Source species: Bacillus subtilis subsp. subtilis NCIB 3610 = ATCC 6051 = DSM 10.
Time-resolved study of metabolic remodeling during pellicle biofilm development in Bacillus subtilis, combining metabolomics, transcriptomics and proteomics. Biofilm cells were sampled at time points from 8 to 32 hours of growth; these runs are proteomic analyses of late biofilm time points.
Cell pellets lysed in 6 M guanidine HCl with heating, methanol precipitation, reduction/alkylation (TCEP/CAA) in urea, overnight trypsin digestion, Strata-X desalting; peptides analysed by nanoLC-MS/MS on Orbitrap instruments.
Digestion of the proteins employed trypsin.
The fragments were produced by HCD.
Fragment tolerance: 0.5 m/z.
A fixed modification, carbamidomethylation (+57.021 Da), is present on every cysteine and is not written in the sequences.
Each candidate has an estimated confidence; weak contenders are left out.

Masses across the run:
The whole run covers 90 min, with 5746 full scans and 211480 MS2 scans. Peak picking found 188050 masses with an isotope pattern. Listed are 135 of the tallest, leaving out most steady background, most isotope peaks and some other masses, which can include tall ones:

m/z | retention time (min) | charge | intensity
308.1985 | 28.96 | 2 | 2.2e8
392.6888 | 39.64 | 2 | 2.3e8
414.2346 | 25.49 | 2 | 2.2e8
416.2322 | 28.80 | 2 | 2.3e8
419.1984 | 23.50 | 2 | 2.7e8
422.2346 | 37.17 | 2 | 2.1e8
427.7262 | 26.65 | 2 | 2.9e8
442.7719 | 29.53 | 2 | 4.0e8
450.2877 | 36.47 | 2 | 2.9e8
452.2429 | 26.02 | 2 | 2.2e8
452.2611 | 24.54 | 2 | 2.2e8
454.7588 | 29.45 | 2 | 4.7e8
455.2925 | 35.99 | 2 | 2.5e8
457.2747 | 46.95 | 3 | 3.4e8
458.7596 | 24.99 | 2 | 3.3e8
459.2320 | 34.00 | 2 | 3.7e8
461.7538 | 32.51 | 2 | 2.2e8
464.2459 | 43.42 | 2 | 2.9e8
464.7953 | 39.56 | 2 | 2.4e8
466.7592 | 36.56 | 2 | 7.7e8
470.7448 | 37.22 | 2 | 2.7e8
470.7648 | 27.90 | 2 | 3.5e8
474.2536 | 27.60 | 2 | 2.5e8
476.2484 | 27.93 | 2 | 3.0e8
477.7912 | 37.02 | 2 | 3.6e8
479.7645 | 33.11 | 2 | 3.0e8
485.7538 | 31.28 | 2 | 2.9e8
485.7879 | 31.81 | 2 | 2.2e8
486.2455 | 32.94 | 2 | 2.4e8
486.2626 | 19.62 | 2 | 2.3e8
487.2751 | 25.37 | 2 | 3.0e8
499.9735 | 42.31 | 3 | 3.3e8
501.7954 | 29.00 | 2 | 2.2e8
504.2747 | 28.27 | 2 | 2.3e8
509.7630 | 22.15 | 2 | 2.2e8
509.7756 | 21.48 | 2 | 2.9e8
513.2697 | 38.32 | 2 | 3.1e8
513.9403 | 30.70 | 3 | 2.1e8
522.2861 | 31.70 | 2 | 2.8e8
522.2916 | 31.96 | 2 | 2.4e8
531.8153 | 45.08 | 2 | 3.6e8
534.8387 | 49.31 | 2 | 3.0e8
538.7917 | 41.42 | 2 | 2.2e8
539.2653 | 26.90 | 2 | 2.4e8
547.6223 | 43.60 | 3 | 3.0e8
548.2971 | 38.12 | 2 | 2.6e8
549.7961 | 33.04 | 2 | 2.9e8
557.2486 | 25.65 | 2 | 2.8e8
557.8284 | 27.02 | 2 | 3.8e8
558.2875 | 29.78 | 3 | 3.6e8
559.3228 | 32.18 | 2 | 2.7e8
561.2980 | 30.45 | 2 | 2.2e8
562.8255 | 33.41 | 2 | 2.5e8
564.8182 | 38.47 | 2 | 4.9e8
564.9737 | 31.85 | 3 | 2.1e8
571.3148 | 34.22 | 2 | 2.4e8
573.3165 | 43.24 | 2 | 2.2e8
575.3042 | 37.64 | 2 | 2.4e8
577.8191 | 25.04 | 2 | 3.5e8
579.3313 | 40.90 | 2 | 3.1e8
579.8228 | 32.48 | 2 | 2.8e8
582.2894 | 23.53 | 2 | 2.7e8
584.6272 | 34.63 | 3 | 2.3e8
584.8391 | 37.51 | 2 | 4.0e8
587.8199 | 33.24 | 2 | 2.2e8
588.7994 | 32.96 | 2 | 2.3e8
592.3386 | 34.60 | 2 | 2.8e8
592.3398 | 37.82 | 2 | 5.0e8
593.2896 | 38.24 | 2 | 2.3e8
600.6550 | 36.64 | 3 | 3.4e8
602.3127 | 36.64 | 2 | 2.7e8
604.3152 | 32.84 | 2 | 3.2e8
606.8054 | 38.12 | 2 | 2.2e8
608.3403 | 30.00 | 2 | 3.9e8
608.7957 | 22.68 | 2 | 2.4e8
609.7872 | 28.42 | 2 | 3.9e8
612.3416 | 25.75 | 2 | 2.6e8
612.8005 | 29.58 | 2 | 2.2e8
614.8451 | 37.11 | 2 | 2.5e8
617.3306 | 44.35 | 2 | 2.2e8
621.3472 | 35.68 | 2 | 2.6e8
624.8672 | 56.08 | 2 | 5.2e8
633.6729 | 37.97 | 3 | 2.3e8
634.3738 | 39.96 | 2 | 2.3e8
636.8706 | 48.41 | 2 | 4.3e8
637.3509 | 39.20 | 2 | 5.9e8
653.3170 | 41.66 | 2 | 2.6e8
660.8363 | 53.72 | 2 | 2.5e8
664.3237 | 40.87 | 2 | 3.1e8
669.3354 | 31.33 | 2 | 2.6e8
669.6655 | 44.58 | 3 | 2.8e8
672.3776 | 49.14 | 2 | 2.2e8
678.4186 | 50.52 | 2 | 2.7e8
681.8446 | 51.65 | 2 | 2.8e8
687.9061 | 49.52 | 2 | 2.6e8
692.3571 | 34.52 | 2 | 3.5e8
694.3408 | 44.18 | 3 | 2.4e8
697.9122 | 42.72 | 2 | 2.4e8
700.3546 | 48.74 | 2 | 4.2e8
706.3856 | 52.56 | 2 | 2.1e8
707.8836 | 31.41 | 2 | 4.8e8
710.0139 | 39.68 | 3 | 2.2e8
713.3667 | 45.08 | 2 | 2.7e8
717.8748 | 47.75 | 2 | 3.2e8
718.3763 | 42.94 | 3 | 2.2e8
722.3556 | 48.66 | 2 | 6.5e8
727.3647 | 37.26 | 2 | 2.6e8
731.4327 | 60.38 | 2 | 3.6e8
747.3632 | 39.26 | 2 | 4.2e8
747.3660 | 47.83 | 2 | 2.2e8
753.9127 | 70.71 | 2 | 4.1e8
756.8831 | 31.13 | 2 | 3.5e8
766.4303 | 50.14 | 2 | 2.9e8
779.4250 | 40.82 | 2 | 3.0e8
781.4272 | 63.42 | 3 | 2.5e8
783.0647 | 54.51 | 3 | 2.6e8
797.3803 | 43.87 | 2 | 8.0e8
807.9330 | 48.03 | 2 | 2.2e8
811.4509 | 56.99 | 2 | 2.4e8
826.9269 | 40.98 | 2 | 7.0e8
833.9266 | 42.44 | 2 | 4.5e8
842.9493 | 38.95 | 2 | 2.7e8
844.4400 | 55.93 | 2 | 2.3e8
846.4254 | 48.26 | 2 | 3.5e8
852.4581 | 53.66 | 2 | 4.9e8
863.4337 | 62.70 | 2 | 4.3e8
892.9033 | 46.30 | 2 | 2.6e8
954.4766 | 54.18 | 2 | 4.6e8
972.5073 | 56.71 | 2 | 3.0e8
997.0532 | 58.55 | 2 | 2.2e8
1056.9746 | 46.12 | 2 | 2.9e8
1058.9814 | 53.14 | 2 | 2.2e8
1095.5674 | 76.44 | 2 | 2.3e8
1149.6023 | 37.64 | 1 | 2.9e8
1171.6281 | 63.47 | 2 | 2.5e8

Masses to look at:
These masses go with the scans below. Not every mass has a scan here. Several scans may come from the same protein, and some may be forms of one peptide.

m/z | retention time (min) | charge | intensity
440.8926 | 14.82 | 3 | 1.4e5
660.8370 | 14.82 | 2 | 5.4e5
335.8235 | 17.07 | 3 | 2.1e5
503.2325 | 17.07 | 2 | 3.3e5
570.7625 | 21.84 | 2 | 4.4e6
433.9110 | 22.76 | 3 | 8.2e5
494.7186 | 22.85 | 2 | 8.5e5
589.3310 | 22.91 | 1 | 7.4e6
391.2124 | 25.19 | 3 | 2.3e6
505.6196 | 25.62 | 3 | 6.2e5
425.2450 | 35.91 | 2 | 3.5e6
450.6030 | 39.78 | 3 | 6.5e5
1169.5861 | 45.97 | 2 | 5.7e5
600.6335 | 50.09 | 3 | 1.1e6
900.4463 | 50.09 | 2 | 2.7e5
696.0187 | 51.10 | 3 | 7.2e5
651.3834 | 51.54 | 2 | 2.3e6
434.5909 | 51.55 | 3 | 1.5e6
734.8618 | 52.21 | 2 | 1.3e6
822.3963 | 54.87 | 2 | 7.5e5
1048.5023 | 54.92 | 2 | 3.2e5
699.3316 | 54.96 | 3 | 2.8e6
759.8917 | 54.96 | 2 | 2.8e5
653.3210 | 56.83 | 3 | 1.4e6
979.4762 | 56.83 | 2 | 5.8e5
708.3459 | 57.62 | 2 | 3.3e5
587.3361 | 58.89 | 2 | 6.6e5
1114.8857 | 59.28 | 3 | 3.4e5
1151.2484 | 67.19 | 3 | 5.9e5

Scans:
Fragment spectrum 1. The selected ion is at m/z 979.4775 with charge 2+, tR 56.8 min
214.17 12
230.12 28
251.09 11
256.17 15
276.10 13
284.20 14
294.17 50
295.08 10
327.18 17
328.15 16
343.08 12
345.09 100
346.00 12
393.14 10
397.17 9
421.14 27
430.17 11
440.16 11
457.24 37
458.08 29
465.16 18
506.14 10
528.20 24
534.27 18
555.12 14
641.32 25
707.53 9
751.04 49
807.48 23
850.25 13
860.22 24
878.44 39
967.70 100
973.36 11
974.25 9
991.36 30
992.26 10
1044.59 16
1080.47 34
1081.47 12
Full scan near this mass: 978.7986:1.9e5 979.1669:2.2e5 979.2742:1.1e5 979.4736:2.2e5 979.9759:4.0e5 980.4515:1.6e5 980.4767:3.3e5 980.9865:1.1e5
Leading candidate: DNDLPWHLPNDLAYFK
Estimated probability: 0.99
Competing matches: none
Peaks accounted for: 230.12: b2; 276.10: y2-18; 294.17: y2; 327.18: b3-18; 345.09: b3; 430.17: a4; 440.16: b4-18 or y3-17; 457.24: y3; 528.20: y4; 555.12: b5; 641.32: y5; 751.04: y12(2+); 807.48: y13(2+); 850.25: a7; 860.22: b7-18; 878.44: b7; 967.70: y8; 973.36: b8-18; 991.36: b8; 992.26: b8 M+1; 1080.47: y9; 1081.47: y9 M+1

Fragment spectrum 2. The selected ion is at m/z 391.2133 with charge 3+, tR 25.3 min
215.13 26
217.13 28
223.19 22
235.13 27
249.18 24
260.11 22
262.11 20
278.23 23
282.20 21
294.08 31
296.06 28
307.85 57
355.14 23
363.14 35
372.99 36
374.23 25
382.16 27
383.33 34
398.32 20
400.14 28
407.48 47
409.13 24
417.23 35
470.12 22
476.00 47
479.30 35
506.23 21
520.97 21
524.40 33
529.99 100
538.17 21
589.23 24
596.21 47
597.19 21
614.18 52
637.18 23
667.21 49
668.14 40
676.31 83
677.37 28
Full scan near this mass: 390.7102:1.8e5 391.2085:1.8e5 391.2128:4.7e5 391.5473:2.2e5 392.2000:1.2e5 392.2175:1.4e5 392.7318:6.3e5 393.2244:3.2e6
Leading candidate: ITSGHSIIMGR
Estimated probability: 0.99
Competing matches: none
Peaks accounted for: 215.13: b2; 363.14: y3; 407.48: y7(2+); 476.00: y4; 479.30: y9(2+); 529.99: y10(2+); 589.23: y5; 676.31: y6; 677.37: y6 M+1

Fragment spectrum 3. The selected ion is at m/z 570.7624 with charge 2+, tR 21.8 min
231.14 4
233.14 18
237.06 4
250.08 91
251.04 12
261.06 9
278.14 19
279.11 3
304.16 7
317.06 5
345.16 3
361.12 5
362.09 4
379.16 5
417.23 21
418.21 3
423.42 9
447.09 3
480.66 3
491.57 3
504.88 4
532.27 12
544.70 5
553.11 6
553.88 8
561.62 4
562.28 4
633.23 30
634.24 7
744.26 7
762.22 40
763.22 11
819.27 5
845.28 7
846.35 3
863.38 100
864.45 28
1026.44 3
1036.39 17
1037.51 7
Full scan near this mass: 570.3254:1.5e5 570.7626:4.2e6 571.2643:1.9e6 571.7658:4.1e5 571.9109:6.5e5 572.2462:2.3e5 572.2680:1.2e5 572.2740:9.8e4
Leading candidate: NYTETDIER
Estimated probability: 0.99
Competing matches: none
Peaks accounted for: 250.08: a2; 261.06: b2-17; 278.14: b2; 304.16: y2; 361.12: b3-18; 379.16: b3; 417.23: y3; 418.21: y3 M+1; 423.42: y7-18(2+); 532.27: y4; 633.23: y5; 634.24: y5 M+1; 744.26: y6-18; 762.22: y6; 763.22: y6 M+1; 819.27: b7-18; 863.38: y7; 864.45: y7 M+1; 1026.44: y8

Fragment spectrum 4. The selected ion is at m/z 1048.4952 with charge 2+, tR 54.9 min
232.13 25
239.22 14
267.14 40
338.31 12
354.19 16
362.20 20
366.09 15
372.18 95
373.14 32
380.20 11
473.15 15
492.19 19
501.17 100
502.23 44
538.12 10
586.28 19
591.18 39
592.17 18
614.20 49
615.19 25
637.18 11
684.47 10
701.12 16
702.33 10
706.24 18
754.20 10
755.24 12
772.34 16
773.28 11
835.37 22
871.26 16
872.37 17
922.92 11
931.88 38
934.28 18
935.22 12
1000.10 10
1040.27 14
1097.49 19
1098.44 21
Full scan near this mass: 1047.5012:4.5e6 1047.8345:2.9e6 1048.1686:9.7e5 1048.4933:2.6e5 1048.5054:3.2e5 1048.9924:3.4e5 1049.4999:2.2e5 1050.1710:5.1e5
Leading candidate: YAHEISAVQYVEDVMEGR
Estimated probability: 0.99
Competing matches: none
Peaks accounted for: 232.13: y2; 354.19: b3-18; 372.18: b3; 373.14: b3 M+1; 473.15: a4; 492.19: y4; 501.17: b4; 502.23: b4 M+1; 586.28: a5; 591.18: y5; 592.17: y5 M+1; 614.20: b5; 615.19: b5 M+1; 706.24: y6; 772.34: b7; 835.37: y7; 871.26: b8; 931.88: y16(2+); 934.28: y8; 935.22: y8 M+1; 1097.49: y9

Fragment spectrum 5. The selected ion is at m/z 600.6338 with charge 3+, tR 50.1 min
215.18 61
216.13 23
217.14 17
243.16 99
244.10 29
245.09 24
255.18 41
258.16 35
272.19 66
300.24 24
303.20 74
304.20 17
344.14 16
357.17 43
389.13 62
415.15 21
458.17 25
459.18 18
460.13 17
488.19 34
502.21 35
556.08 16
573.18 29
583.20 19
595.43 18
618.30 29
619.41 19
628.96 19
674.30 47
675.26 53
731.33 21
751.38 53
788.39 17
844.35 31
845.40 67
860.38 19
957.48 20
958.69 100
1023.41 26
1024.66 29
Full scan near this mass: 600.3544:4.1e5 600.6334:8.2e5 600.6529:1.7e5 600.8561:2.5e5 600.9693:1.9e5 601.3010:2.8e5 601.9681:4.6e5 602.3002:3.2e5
Leading candidate: WLMNTMYELTVDKR
Estimated probability: 0.90
Competing matches: none
Peaks accounted for: 272.19: a2; 300.24: b2; 303.20: y2; 618.30: y5; 731.33: y6; 860.38: y7; 1023.41: y8

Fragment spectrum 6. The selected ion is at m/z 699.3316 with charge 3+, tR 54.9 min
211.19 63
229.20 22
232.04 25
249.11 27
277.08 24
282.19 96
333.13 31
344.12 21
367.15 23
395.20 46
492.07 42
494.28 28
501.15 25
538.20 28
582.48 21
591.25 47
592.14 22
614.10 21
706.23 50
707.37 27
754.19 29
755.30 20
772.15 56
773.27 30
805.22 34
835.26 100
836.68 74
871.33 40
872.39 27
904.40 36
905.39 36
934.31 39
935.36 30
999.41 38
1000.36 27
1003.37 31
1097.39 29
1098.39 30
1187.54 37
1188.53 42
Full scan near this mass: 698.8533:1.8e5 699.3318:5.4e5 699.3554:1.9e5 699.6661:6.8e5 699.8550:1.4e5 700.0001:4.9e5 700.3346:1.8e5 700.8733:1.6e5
Same neutral mass as scan 4, in a different charge state and at about the same time. Shared peaks include scan 4's b8, y2, y4, y5, y6, y7, y8 and y9.
Leading candidate: YAHEISAVQYVEDVMEGR
Estimated probability: 0.99
Competing matches: none
Peaks accounted for: 232.04: y2; 344.12: a3; 492.07: y4; 501.15: b4; 591.25: y5; 592.14: y5 M+1; 614.10: b5; 706.23: y6; 707.37: y6 M+1; 754.19: b7-18; 772.15: b7; 773.27: b7 M+1; 835.26: y7; 871.33: b8; 872.39: b8 M+1; 934.31: y8; 935.36: y8 M+1; 999.41: b9; 1000.36: b9 M+1; 1097.39: y9

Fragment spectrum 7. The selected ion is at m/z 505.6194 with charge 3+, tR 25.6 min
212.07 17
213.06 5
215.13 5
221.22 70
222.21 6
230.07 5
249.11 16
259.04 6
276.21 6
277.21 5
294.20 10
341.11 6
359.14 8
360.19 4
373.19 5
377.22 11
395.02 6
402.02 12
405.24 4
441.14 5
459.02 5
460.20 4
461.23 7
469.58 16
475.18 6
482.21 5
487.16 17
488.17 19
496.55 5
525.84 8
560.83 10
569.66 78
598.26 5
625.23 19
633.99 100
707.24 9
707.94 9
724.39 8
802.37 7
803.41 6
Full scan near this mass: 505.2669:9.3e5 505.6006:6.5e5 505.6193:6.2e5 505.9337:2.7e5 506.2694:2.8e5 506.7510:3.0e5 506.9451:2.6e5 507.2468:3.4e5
Leading candidate: TFESIGRPLPNRK
Estimated probability: 0.99
Competing matches: none
Peaks accounted for: 221.22: a2; 249.11: b2; 294.20: y7(3+); 469.58: y8(2+); 525.84: y9(2+); 560.83: y10-17(2+) or y10-18(2+); 569.66: y10(2+); 633.99: y11(2+); 724.39: y6

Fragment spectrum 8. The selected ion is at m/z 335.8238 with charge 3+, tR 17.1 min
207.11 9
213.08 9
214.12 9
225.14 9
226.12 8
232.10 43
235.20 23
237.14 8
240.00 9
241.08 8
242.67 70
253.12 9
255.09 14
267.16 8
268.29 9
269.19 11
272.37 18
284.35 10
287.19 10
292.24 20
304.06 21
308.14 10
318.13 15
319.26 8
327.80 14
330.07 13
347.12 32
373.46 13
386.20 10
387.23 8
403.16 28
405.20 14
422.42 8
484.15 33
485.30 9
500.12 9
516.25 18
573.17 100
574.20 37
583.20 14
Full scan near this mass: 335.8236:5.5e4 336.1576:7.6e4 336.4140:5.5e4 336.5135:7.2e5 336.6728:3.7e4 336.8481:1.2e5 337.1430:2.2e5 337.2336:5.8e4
Leading candidate: QMYVHDGR
Estimated probability: 0.99
Competing matches: none
Peaks accounted for: 214.12: y2-18; 232.10: y2; 242.67: y4(2+); 292.24: y5(2+); 347.12: y3; 405.20: b3-18; 484.15: y4; 485.30: y4 M+1; 583.20: y5

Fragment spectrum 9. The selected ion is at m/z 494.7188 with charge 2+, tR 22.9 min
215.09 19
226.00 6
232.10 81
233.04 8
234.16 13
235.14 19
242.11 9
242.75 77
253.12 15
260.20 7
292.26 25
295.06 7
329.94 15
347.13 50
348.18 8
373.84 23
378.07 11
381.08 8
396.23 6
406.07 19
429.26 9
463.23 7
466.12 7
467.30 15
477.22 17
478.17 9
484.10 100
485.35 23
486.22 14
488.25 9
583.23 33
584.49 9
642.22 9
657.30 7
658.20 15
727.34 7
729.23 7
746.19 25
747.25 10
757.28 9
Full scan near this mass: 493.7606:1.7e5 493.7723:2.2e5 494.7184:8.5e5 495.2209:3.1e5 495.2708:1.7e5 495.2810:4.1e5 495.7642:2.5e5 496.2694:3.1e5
Compared with scan 8, this peptide measures about 17.03 Da lighter. Recurring here: scan 8's y2, y3, y4, y4(2+), y5 and y5(2+).
Leading candidate: [Gln->pyro-Glu]-QMYVHDGR
Estimated probability: 0.99
Competing matches: none
Peaks accounted for: 215.09: a2 or y2-17; 226.00: b2-17; 232.10: y2; 242.75: y4(2+); 292.26: y5(2+); 347.13: y3; 373.84: y6(2+); 378.07: a3; 406.07: b3; 466.12: y4-18; 484.10: y4; 583.23: y5; 642.22: b5; 746.19: y6; 747.25: y6 M+1; 757.28: b6

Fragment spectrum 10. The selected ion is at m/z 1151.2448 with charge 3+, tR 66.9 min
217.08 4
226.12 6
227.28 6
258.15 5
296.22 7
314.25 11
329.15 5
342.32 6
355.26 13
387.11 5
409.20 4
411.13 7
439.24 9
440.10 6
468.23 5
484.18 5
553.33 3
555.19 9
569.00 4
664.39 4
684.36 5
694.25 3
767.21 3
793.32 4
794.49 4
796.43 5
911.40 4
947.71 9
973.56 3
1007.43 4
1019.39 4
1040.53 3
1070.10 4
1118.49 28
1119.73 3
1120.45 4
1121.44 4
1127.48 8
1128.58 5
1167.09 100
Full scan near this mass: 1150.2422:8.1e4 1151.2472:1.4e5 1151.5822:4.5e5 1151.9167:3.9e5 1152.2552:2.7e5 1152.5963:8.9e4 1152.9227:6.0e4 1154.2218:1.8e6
Leading candidate: LISLQEECFPPPFPQELLWSEDQLASHIK
Estimated probability: 0.90
Competing matches: none
Peaks accounted for: 314.25: b3; 409.20: b4-18; 484.18: y4; 555.19: y5 or b5; 684.36: b6; 796.43: y7; 911.40: y8; 947.71: y16(2+); 1040.53: y9; 1118.49: y19(2+); 1120.45: b9; 1127.48: y10; 1128.58: y10 M+1; 1167.09: y20(2+)

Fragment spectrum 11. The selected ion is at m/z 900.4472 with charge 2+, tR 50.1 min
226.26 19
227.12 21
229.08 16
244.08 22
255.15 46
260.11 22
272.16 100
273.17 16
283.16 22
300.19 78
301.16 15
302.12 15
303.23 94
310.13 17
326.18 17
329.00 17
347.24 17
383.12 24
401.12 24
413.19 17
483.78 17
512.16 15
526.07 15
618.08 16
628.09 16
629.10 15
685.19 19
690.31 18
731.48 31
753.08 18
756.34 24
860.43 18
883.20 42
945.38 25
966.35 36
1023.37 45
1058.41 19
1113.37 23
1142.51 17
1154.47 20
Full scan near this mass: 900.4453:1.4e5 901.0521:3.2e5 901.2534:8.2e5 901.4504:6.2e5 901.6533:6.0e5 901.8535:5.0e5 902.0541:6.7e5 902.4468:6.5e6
Same neutral mass as scan 5, in a different charge state and at about the same time. Recurring here: that scan's b2, y2, y6, y7 and y8.
Leading candidate: WLMNTMYELTVDKR
Estimated probability: 0.99
Competing matches: none
Peaks accounted for: 272.16: a2; 283.16: b2-17; 300.19: b2; 303.23: y2; 401.12: y3-17; 413.19: b3-18; 512.16: y8(2+); 731.48: y6; 860.43: y7; 1023.37: y8; 1154.47: y9 or a9

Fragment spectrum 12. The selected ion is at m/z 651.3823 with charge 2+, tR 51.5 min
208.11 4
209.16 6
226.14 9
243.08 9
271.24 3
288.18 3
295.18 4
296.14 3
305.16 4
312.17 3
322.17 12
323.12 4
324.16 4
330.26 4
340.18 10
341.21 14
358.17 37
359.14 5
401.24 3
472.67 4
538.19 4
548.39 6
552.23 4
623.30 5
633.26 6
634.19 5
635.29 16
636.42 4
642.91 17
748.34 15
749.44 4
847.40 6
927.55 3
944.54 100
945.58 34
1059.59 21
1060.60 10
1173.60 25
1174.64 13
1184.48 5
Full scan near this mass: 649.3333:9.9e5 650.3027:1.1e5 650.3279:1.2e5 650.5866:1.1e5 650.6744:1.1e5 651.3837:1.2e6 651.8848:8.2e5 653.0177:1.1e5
Leading candidate: KNDPVLSFLLR
Estimated probability: 0.99
Competing matches: none
Peaks accounted for: 226.14: b2-17; 243.08: b2; 271.24: y2-17; 288.18: y2; 330.26: a3; 340.18: b3-18; 341.21: b3-17; 358.17: b3; 359.14: b3 M+1; 401.24: y3; 472.67: y8(2+); 548.39: y4; 635.29: y5; 636.42: y5 M+1; 748.34: y6; 749.44: y6 M+1; 847.40: y7; 927.55: y8-17; 944.54: y8; 945.58: y8 M+1; 1059.59: y9; 1060.60: y9 M+1; 1173.60: y10; 1174.64: y10 M+1

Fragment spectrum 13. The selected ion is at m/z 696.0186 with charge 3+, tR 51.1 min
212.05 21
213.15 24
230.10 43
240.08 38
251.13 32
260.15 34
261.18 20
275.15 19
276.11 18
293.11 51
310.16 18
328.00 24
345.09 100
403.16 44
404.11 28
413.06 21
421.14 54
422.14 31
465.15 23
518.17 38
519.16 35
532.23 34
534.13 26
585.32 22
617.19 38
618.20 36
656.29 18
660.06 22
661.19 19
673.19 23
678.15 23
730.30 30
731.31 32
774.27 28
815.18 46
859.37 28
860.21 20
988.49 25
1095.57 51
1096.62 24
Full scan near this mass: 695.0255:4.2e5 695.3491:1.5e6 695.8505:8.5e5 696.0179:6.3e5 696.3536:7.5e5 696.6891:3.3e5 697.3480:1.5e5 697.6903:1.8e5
Relative to scan 1, the neutral mass is about 128.09 Da heavier. The peaks in common include that scan's b2 and b3. Shifted by that mass, divided by the ion's charge: scan 1's y3 to 585.32 (y4 here), y4 to 656.29 (y5 here), y8 to 1095.57 (y9 here), y12(2+) to 815.18 (y13(2+) here).
Leading candidate: DNDLPWHLPNDLAYFKK
Estimated probability: 0.99
Competing matches: none
Peaks accounted for: 212.05: b2-18 or y3(2+); 213.15: b2-17; 230.10: b2; 275.15: y2; 293.11: y4(2+); 345.09: b3; 585.32: y4; 656.29: y5; 673.19: y11(2+); 815.18: y13(2+); 1095.57: y9; 1096.62: y9 M+1

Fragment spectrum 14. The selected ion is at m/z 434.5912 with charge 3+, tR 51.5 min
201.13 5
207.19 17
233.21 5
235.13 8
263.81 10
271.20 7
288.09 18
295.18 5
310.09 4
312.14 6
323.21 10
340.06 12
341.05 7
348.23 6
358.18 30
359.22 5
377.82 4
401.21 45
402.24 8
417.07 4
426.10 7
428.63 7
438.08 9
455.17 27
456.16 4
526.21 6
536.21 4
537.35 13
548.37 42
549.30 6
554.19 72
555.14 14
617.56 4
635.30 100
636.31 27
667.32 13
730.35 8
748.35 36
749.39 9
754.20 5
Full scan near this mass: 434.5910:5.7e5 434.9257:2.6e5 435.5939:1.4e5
The same neutral mass as scan 12, at another charge and at about the same time. The peaks in common include scan 12's b3, y2, y3, y4, y5 and y6.
Leading candidate: KNDPVLSFLLR
Estimated probability: 0.99
Competing matches: none
Peaks accounted for: 201.13: y3(2+); 271.20: y2-17; 288.09: y2; 340.06: b3-18; 358.18: b3; 359.22: b3 M+1; 377.82: b7(2+); 401.21: y3; 402.24: y3 M+1; 438.08: b4-17; 455.17: b4; 456.16: b4 M+1; 536.21: b5-18; 548.37: y4; 549.30: y4 M+1; 554.19: b5; 555.14: b5 M+1; 635.30: y5; 636.31: y5 M+1; 667.32: b6; 730.35: y6-18; 748.35: y6; 749.39: y6 M+1; 754.20: b7

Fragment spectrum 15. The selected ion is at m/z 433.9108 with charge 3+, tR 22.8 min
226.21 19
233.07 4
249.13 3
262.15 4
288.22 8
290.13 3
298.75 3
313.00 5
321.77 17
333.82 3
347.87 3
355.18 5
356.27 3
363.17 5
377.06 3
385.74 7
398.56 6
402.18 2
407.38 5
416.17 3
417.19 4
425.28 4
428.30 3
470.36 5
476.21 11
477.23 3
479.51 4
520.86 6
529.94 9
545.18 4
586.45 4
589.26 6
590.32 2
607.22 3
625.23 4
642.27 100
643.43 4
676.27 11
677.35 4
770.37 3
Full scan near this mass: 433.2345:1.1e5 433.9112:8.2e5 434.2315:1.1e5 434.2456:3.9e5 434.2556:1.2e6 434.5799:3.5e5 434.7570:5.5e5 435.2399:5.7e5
Relative to scan 2, this peptide measures about 128.09 Da heavier. The peaks in common include scan 2's y3, y4, y5, y6, y7(2+) and y10(2+).
Leading candidate: KITSGHSIIMGR
Estimated probability: 0.99
Competing matches: none
Peaks accounted for: 363.17: y3; 407.38: y7(2+); 476.21: y4; 477.23: y4 M+1; 529.94: y10(2+); 586.45: y11(2+); 589.26: y5; 590.32: y5 M+1; 676.27: y6; 677.35: y6 M+1

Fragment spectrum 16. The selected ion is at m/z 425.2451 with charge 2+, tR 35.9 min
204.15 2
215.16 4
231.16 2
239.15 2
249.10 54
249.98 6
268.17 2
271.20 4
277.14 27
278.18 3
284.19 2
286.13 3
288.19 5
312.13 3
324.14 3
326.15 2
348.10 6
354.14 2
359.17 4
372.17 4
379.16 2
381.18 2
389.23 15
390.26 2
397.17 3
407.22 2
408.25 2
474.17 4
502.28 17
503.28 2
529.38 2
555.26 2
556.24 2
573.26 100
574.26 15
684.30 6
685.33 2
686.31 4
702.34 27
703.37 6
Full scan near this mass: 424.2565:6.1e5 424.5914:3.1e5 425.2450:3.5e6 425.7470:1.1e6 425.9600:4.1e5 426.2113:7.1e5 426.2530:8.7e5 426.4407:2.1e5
Leading candidate: FEALTIR
Estimated probability: 0.99
Competing matches: none
Peaks accounted for: 249.10: a2; 271.20: y2-17; 277.14: b2; 288.19: y2; 348.10: b3; 372.17: y3-17; 389.23: y3; 390.26: y3 M+1; 502.28: y4; 503.28: y4 M+1; 555.26: y5-18; 556.24: y5-17; 573.26: y5; 574.26: y5 M+1; 684.30: y6-18; 702.34: y6; 703.37: y6 M+1

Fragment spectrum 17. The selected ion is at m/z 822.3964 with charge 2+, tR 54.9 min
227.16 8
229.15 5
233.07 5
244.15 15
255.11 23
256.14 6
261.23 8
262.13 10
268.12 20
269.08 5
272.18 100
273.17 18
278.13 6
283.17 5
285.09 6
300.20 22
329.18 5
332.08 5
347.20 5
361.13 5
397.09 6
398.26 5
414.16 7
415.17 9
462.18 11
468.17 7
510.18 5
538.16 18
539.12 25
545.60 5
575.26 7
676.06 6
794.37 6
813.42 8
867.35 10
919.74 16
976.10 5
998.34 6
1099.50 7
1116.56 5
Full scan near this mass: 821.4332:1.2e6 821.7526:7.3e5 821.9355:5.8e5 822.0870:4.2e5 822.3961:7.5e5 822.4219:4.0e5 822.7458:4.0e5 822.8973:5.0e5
Against scan 5, the neutral mass is about 156.10 Da lighter. Recurring here: that scan's b2. Shifted by that mass: that scan's y5 to 462.18 (y4 here), y6 to 575.26 (y5 here), y8 to 867.35 (y7 here).
Leading candidate: WLMNTMYELTVDK
Estimated probability: 0.99
Competing matches: none
Peaks accounted for: 244.15: y2-18; 262.13: y2; 272.18: a2; 300.20: b2; 361.13: y3; 414.16: b3-17; 462.18: y4; 575.26: y5; 813.42: prec-18(2+); 867.35: y7; 998.34: y8; 1099.50: y9

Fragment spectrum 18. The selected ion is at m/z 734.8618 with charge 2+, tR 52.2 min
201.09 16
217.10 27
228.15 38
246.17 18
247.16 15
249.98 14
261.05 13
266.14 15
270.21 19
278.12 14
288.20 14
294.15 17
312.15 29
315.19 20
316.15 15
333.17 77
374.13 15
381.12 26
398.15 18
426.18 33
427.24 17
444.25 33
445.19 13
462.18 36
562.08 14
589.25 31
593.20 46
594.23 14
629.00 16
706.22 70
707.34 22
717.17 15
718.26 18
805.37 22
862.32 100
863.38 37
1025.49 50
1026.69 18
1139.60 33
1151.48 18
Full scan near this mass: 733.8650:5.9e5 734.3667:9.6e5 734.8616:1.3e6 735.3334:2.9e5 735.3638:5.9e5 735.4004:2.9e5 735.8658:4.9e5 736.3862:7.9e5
Leading candidate: ESLNYGVLMEWK
Estimated probability: 0.99
Competing matches: none
Peaks accounted for: 217.10: b2; 312.15: b3-18; 315.19: y2-18; 333.17: y2; 426.18: b4-18; 444.25: b4; 462.18: y3; 589.25: b5-18; 593.20: y4; 594.23: y4 M+1; 706.22: y5; 707.34: y5 M+1; 805.37: y6; 862.32: y7; 863.38: y7 M+1; 1025.49: y8; 1139.60: y9

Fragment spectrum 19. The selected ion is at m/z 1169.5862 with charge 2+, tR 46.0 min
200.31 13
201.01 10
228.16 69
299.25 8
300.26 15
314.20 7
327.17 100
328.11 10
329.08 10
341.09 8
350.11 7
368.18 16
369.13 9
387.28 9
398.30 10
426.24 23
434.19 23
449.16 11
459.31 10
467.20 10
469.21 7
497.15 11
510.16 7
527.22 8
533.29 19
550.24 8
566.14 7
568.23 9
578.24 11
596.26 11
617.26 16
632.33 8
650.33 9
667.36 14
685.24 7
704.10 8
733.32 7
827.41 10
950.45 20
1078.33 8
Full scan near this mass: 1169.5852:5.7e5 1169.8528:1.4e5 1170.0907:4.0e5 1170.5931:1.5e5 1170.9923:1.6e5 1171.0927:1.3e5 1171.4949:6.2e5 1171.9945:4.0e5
Leading candidate: NIVVTSAPDSEFQGCTVVSSLK
Estimated probability: 0.99
Competing matches: none
Peaks accounted for: 228.16: b2; 299.25: a3; 327.17: b3; 398.30: a4; 426.24: b4; 434.19: y4; 510.16: b5-17; 527.22: b5; 533.29: y5; 596.26: b6-18; 632.33: y6; 667.36: b7-18; 685.24: b7; 733.32: y7; 827.41: y15(2+); 950.45: y9

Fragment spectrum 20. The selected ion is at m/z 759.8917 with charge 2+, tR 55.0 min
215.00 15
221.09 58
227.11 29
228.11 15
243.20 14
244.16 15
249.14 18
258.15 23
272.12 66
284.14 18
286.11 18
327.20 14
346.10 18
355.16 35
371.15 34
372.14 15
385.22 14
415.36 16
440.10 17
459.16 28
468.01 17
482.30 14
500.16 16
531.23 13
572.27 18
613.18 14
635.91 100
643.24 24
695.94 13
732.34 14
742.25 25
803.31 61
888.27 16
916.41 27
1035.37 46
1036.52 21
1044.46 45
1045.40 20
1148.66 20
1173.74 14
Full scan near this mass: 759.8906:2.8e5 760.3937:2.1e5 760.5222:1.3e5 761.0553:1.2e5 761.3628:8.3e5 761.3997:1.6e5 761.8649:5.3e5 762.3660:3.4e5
Leading candidate: TFPEGALCALINGR
Estimated probability: 0.99
Competing matches: none
Peaks accounted for: 215.00: y2-17; 221.09: a2; 249.14: b2; 346.10: y3 or b3; 459.16: y4; 572.27: y5; 635.91: y12(2+); 643.24: y6; 803.31: y7; 916.41: y8; 1044.46: y10; 1045.40: y10 M+1

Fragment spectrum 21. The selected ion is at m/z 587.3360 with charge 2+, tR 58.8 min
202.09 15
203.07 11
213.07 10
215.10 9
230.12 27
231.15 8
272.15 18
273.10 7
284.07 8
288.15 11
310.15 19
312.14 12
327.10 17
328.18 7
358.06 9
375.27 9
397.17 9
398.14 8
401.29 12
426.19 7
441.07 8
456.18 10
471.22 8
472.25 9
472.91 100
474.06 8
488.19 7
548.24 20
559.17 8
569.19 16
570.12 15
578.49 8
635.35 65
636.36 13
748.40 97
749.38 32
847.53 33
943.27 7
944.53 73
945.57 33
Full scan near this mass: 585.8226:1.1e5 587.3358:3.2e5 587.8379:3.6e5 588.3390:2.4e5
Compared with scan 12, the neutral mass is about 128.09 Da lighter. Recurring here: that scan's y2, y3, y4, y5, y6, y7, y8 and y8(2+). Shifted by that mass: scan 12's b3 to 230.12 (b2 here).
Leading candidate: NDPVLSFLLR
Estimated probability: 0.99
Competing matches: none
Peaks accounted for: 202.09: a2; 213.07: b2-17; 230.12: b2; 288.15: y2; 310.15: b3-17; 327.10: b3; 401.29: y3; 426.19: b4; 472.91: y8(2+); 548.24: y4; 578.49: prec-18(2+); 635.35: y5; 636.36: y5 M+1; 748.40: y6; 749.38: y6 M+1; 847.53: y7; 944.53: y8; 945.57: y8 M+1

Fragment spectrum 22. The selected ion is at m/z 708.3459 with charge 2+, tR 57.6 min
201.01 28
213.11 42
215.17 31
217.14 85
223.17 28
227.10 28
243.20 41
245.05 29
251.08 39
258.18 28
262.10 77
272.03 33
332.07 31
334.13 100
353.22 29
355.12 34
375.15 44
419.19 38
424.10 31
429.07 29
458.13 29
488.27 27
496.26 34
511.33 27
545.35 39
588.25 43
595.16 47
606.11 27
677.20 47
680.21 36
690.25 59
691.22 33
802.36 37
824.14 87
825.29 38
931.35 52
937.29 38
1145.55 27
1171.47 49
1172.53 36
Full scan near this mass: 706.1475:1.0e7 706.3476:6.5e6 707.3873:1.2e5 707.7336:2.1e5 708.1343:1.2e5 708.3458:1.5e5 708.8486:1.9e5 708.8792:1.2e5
Leading candidate: MISFIFAMDANR
Estimated probability: 0.99
Competing matches: none
Peaks accounted for: 217.14: a2; 227.10: b2-18; 245.05: b2; 332.07: b3; 458.13: y4-17; 606.11: y5; 677.20: y6; 824.14: y7; 825.29: y7 M+1; 937.29: y8; 1171.47: y10; 1172.53: y10 M+1

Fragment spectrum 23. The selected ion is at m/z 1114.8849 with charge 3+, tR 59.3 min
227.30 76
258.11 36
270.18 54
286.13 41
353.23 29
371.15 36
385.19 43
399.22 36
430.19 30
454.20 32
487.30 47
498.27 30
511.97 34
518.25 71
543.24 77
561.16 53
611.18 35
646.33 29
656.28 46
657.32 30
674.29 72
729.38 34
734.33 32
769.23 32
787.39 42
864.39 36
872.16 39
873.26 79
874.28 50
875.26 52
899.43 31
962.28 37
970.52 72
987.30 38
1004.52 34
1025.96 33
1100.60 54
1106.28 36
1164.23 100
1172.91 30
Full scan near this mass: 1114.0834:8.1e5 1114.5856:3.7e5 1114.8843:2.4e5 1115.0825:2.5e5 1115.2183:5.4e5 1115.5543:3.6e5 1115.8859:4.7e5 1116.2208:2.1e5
Leading candidate: IIGSMTALIVQFEPDSPDHTWAQATDNGSIK
Estimated probability: 0.90
Competing matches: none
Peaks accounted for: 353.23: b4-18; 371.15: b4; 518.25: y5; 646.33: a7 or y12(2+); 656.28: b7-18; 674.29: b7; 734.33: y7; 787.39: b8; 864.39: y16(2+); 970.52: y18(2+); 1004.52: y10; 1172.91: y21(2+)

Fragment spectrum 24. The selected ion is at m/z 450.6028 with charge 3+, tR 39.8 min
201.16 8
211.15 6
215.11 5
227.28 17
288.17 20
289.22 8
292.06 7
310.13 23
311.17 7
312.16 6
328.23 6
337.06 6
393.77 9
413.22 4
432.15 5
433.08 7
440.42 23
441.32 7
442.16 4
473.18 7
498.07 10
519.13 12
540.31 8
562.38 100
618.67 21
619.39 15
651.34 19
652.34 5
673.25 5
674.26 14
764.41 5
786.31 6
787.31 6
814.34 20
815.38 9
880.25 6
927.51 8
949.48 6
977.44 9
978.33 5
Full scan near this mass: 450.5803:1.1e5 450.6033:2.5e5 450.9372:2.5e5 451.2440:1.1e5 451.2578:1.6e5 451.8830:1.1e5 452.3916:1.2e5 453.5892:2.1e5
Leading candidate: LLGGGRIPLYYK
Estimated probability: 0.90
Competing matches: none
Peaks accounted for: 227.28: b2; 292.06: y2-18; 310.13: y2; 473.18: y3; 562.38: y10(2+); 618.67: y11(2+); 764.41: b8

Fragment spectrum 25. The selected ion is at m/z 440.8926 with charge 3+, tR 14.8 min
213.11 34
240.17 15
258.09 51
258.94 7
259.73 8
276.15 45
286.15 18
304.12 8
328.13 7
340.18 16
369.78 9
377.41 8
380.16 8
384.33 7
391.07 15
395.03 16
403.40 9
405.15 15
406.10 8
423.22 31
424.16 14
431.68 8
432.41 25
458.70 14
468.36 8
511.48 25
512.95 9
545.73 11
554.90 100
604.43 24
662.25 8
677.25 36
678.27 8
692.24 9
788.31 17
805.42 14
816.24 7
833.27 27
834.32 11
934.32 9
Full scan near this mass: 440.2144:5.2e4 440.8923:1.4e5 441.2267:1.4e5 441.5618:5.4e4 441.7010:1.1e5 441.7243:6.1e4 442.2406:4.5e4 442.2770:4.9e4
Leading candidate: LVSSEQGTKDEK
Estimated probability: 0.99
Competing matches: none
Peaks accounted for: 213.11: b2; 258.09: y2-18; 276.15: y2; 391.07: y3; 403.40: y7(2+) or y11(3+); 458.70: y8-18(2+); 511.48: y9(2+); 545.73: y10-18(2+); 554.90: y10(2+); 604.43: y11(2+); 677.25: y6; 678.27: y6 M+1; 788.31: y7-17; 805.42: y7; 934.32: y8

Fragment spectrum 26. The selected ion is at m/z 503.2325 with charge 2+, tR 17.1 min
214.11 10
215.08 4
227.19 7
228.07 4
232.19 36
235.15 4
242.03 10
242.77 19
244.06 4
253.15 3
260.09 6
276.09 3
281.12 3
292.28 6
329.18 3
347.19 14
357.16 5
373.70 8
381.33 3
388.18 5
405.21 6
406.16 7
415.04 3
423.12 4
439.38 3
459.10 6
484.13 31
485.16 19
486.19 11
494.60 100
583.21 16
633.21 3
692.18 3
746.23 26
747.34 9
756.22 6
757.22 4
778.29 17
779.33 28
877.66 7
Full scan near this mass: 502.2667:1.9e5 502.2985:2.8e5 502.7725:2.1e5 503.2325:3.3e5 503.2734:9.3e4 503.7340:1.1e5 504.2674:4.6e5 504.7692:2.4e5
Same neutral mass as scan 8, at another charge and at about the same time. Shared peaks include scan 8's y3, y4, y4(2+), y5 and y5(2+).
Leading candidate: QMYVHDGR
Estimated probability: 0.99
Competing matches: none
Peaks accounted for: 214.11: y2-18; 232.19: y2 or a2; 242.03: b2-18; 242.77: y4(2+); 260.09: b2; 292.28: y5(2+); 329.18: y3-18; 347.19: y3; 373.70: y6(2+); 405.21: b3-18; 406.16: b3-17; 423.12: b3; 439.38: y7(2+); 484.13: y4; 494.60: prec-18(2+); 583.21: y5; 746.23: y6; 747.34: y6 M+1; 756.22: b6-18

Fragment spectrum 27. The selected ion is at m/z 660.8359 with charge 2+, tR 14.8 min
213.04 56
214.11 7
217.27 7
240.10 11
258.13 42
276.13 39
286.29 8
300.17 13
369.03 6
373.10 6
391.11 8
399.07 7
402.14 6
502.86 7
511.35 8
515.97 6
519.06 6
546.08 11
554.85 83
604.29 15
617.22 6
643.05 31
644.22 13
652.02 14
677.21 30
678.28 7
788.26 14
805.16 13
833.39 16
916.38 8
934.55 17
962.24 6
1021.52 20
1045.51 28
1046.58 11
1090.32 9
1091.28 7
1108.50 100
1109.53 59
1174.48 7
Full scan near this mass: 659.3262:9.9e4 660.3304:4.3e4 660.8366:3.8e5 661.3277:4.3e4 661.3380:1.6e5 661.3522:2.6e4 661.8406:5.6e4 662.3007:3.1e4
Same neutral mass as scan 25, at another charge and at about the same time. Recurring here: that scan's y2, y3, y6, y7, y8, y9(2+), y10(2+) and y11(2+).
Leading candidate: LVSSEQGTKDEK
Estimated probability: 0.99
Competing matches: none
Peaks accounted for: 213.04: b2; 258.13: y2-18; 276.13: y2; 300.17: b3; 369.03: b4-18; 373.10: y3-18; 391.11: y3; 511.35: y9(2+); 519.06: y4; 554.85: y10(2+); 604.29: y11(2+); 652.02: prec-18(2+); 677.21: y6; 678.28: y6 M+1; 788.26: y7-17; 805.16: y7; 916.38: y8-18; 934.55: y8; 1021.52: y9; 1045.51: b10; 1046.58: b10 M+1; 1108.50: y10; 1109.53: y10 M+1; 1174.48: b11

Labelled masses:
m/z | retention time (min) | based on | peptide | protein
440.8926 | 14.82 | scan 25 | LVSSEQGTKDEK | dfrA
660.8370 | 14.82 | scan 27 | LVSSEQGTKDEK | dfrA
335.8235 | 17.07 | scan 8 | QMYVHDGR | ykwB
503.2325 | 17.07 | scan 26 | QMYVHDGR | ykwB
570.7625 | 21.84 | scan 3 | NYTETDIER | ykwB
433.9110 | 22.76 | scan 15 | KITSGHSIIMGR | dfrA
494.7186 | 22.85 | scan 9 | [Gln->pyro-Glu]-QMYVHDGR | ykwB
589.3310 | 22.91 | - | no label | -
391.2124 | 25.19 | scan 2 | ITSGHSIIMGR | dfrA
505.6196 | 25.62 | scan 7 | TFESIGRPLPNRK | dfrA
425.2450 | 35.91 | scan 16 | FEALTIR | ykwB
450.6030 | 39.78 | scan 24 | LLGGGRIPLYYK | ykwB
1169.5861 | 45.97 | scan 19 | NIVVTSAPDSEFQGCTVVSSLK | dfrA
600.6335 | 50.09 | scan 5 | WLMNTMYELTVDKR | ykwB
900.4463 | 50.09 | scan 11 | WLMNTMYELTVDKR | ykwB
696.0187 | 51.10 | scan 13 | DNDLPWHLPNDLAYFKK | dfrA
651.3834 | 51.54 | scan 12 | KNDPVLSFLLR | ykwB
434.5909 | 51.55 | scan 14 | KNDPVLSFLLR | ykwB
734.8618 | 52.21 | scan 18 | ESLNYGVLMEWK | ykwB
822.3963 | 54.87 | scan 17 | WLMNTMYELTVDK | ykwB
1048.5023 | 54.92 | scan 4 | YAHEISAVQYVEDVMEGR | ykwB
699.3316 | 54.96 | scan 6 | YAHEISAVQYVEDVMEGR | ykwB
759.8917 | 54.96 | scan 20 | TFPEGALCALINGR | ykwB
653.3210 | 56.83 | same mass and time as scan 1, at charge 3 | DNDLPWHLPNDLAYFK | dfrA
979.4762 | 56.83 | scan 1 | DNDLPWHLPNDLAYFK | dfrA
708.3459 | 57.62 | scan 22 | MISFIFAMDANR | dfrA
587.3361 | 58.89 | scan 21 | NDPVLSFLLR | ykwB
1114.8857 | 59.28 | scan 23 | IIGSMTALIVQFEPDSPDHTWAQATDNGSIK | ykwB
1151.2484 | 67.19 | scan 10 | LISLQEECFPPPFPQELLWSEDQLASHIK | ykwB

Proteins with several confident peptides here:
- Scans 1, 2, 7, 13, 15, 19, 22, 25 and 27: 8 peptides of Dihydrofolate reductase (dfrA, P11045). These scans cover residues 1-12, 17-44, 46-80 and 136-147 of its 168 residues.
- Scans 3, 4, 5, 6, 8, 9, 10, 11, 12, 14, 16, 17, 18, 20, 21, 23, 24 and 26: 13 peptides of Uncharacterized N-acetyltransferase YkwB (ykwB, Q796K9). These scans cover residues 6-13, 15-104, 132-145, 149-189 and 206-217 of its 226 residues.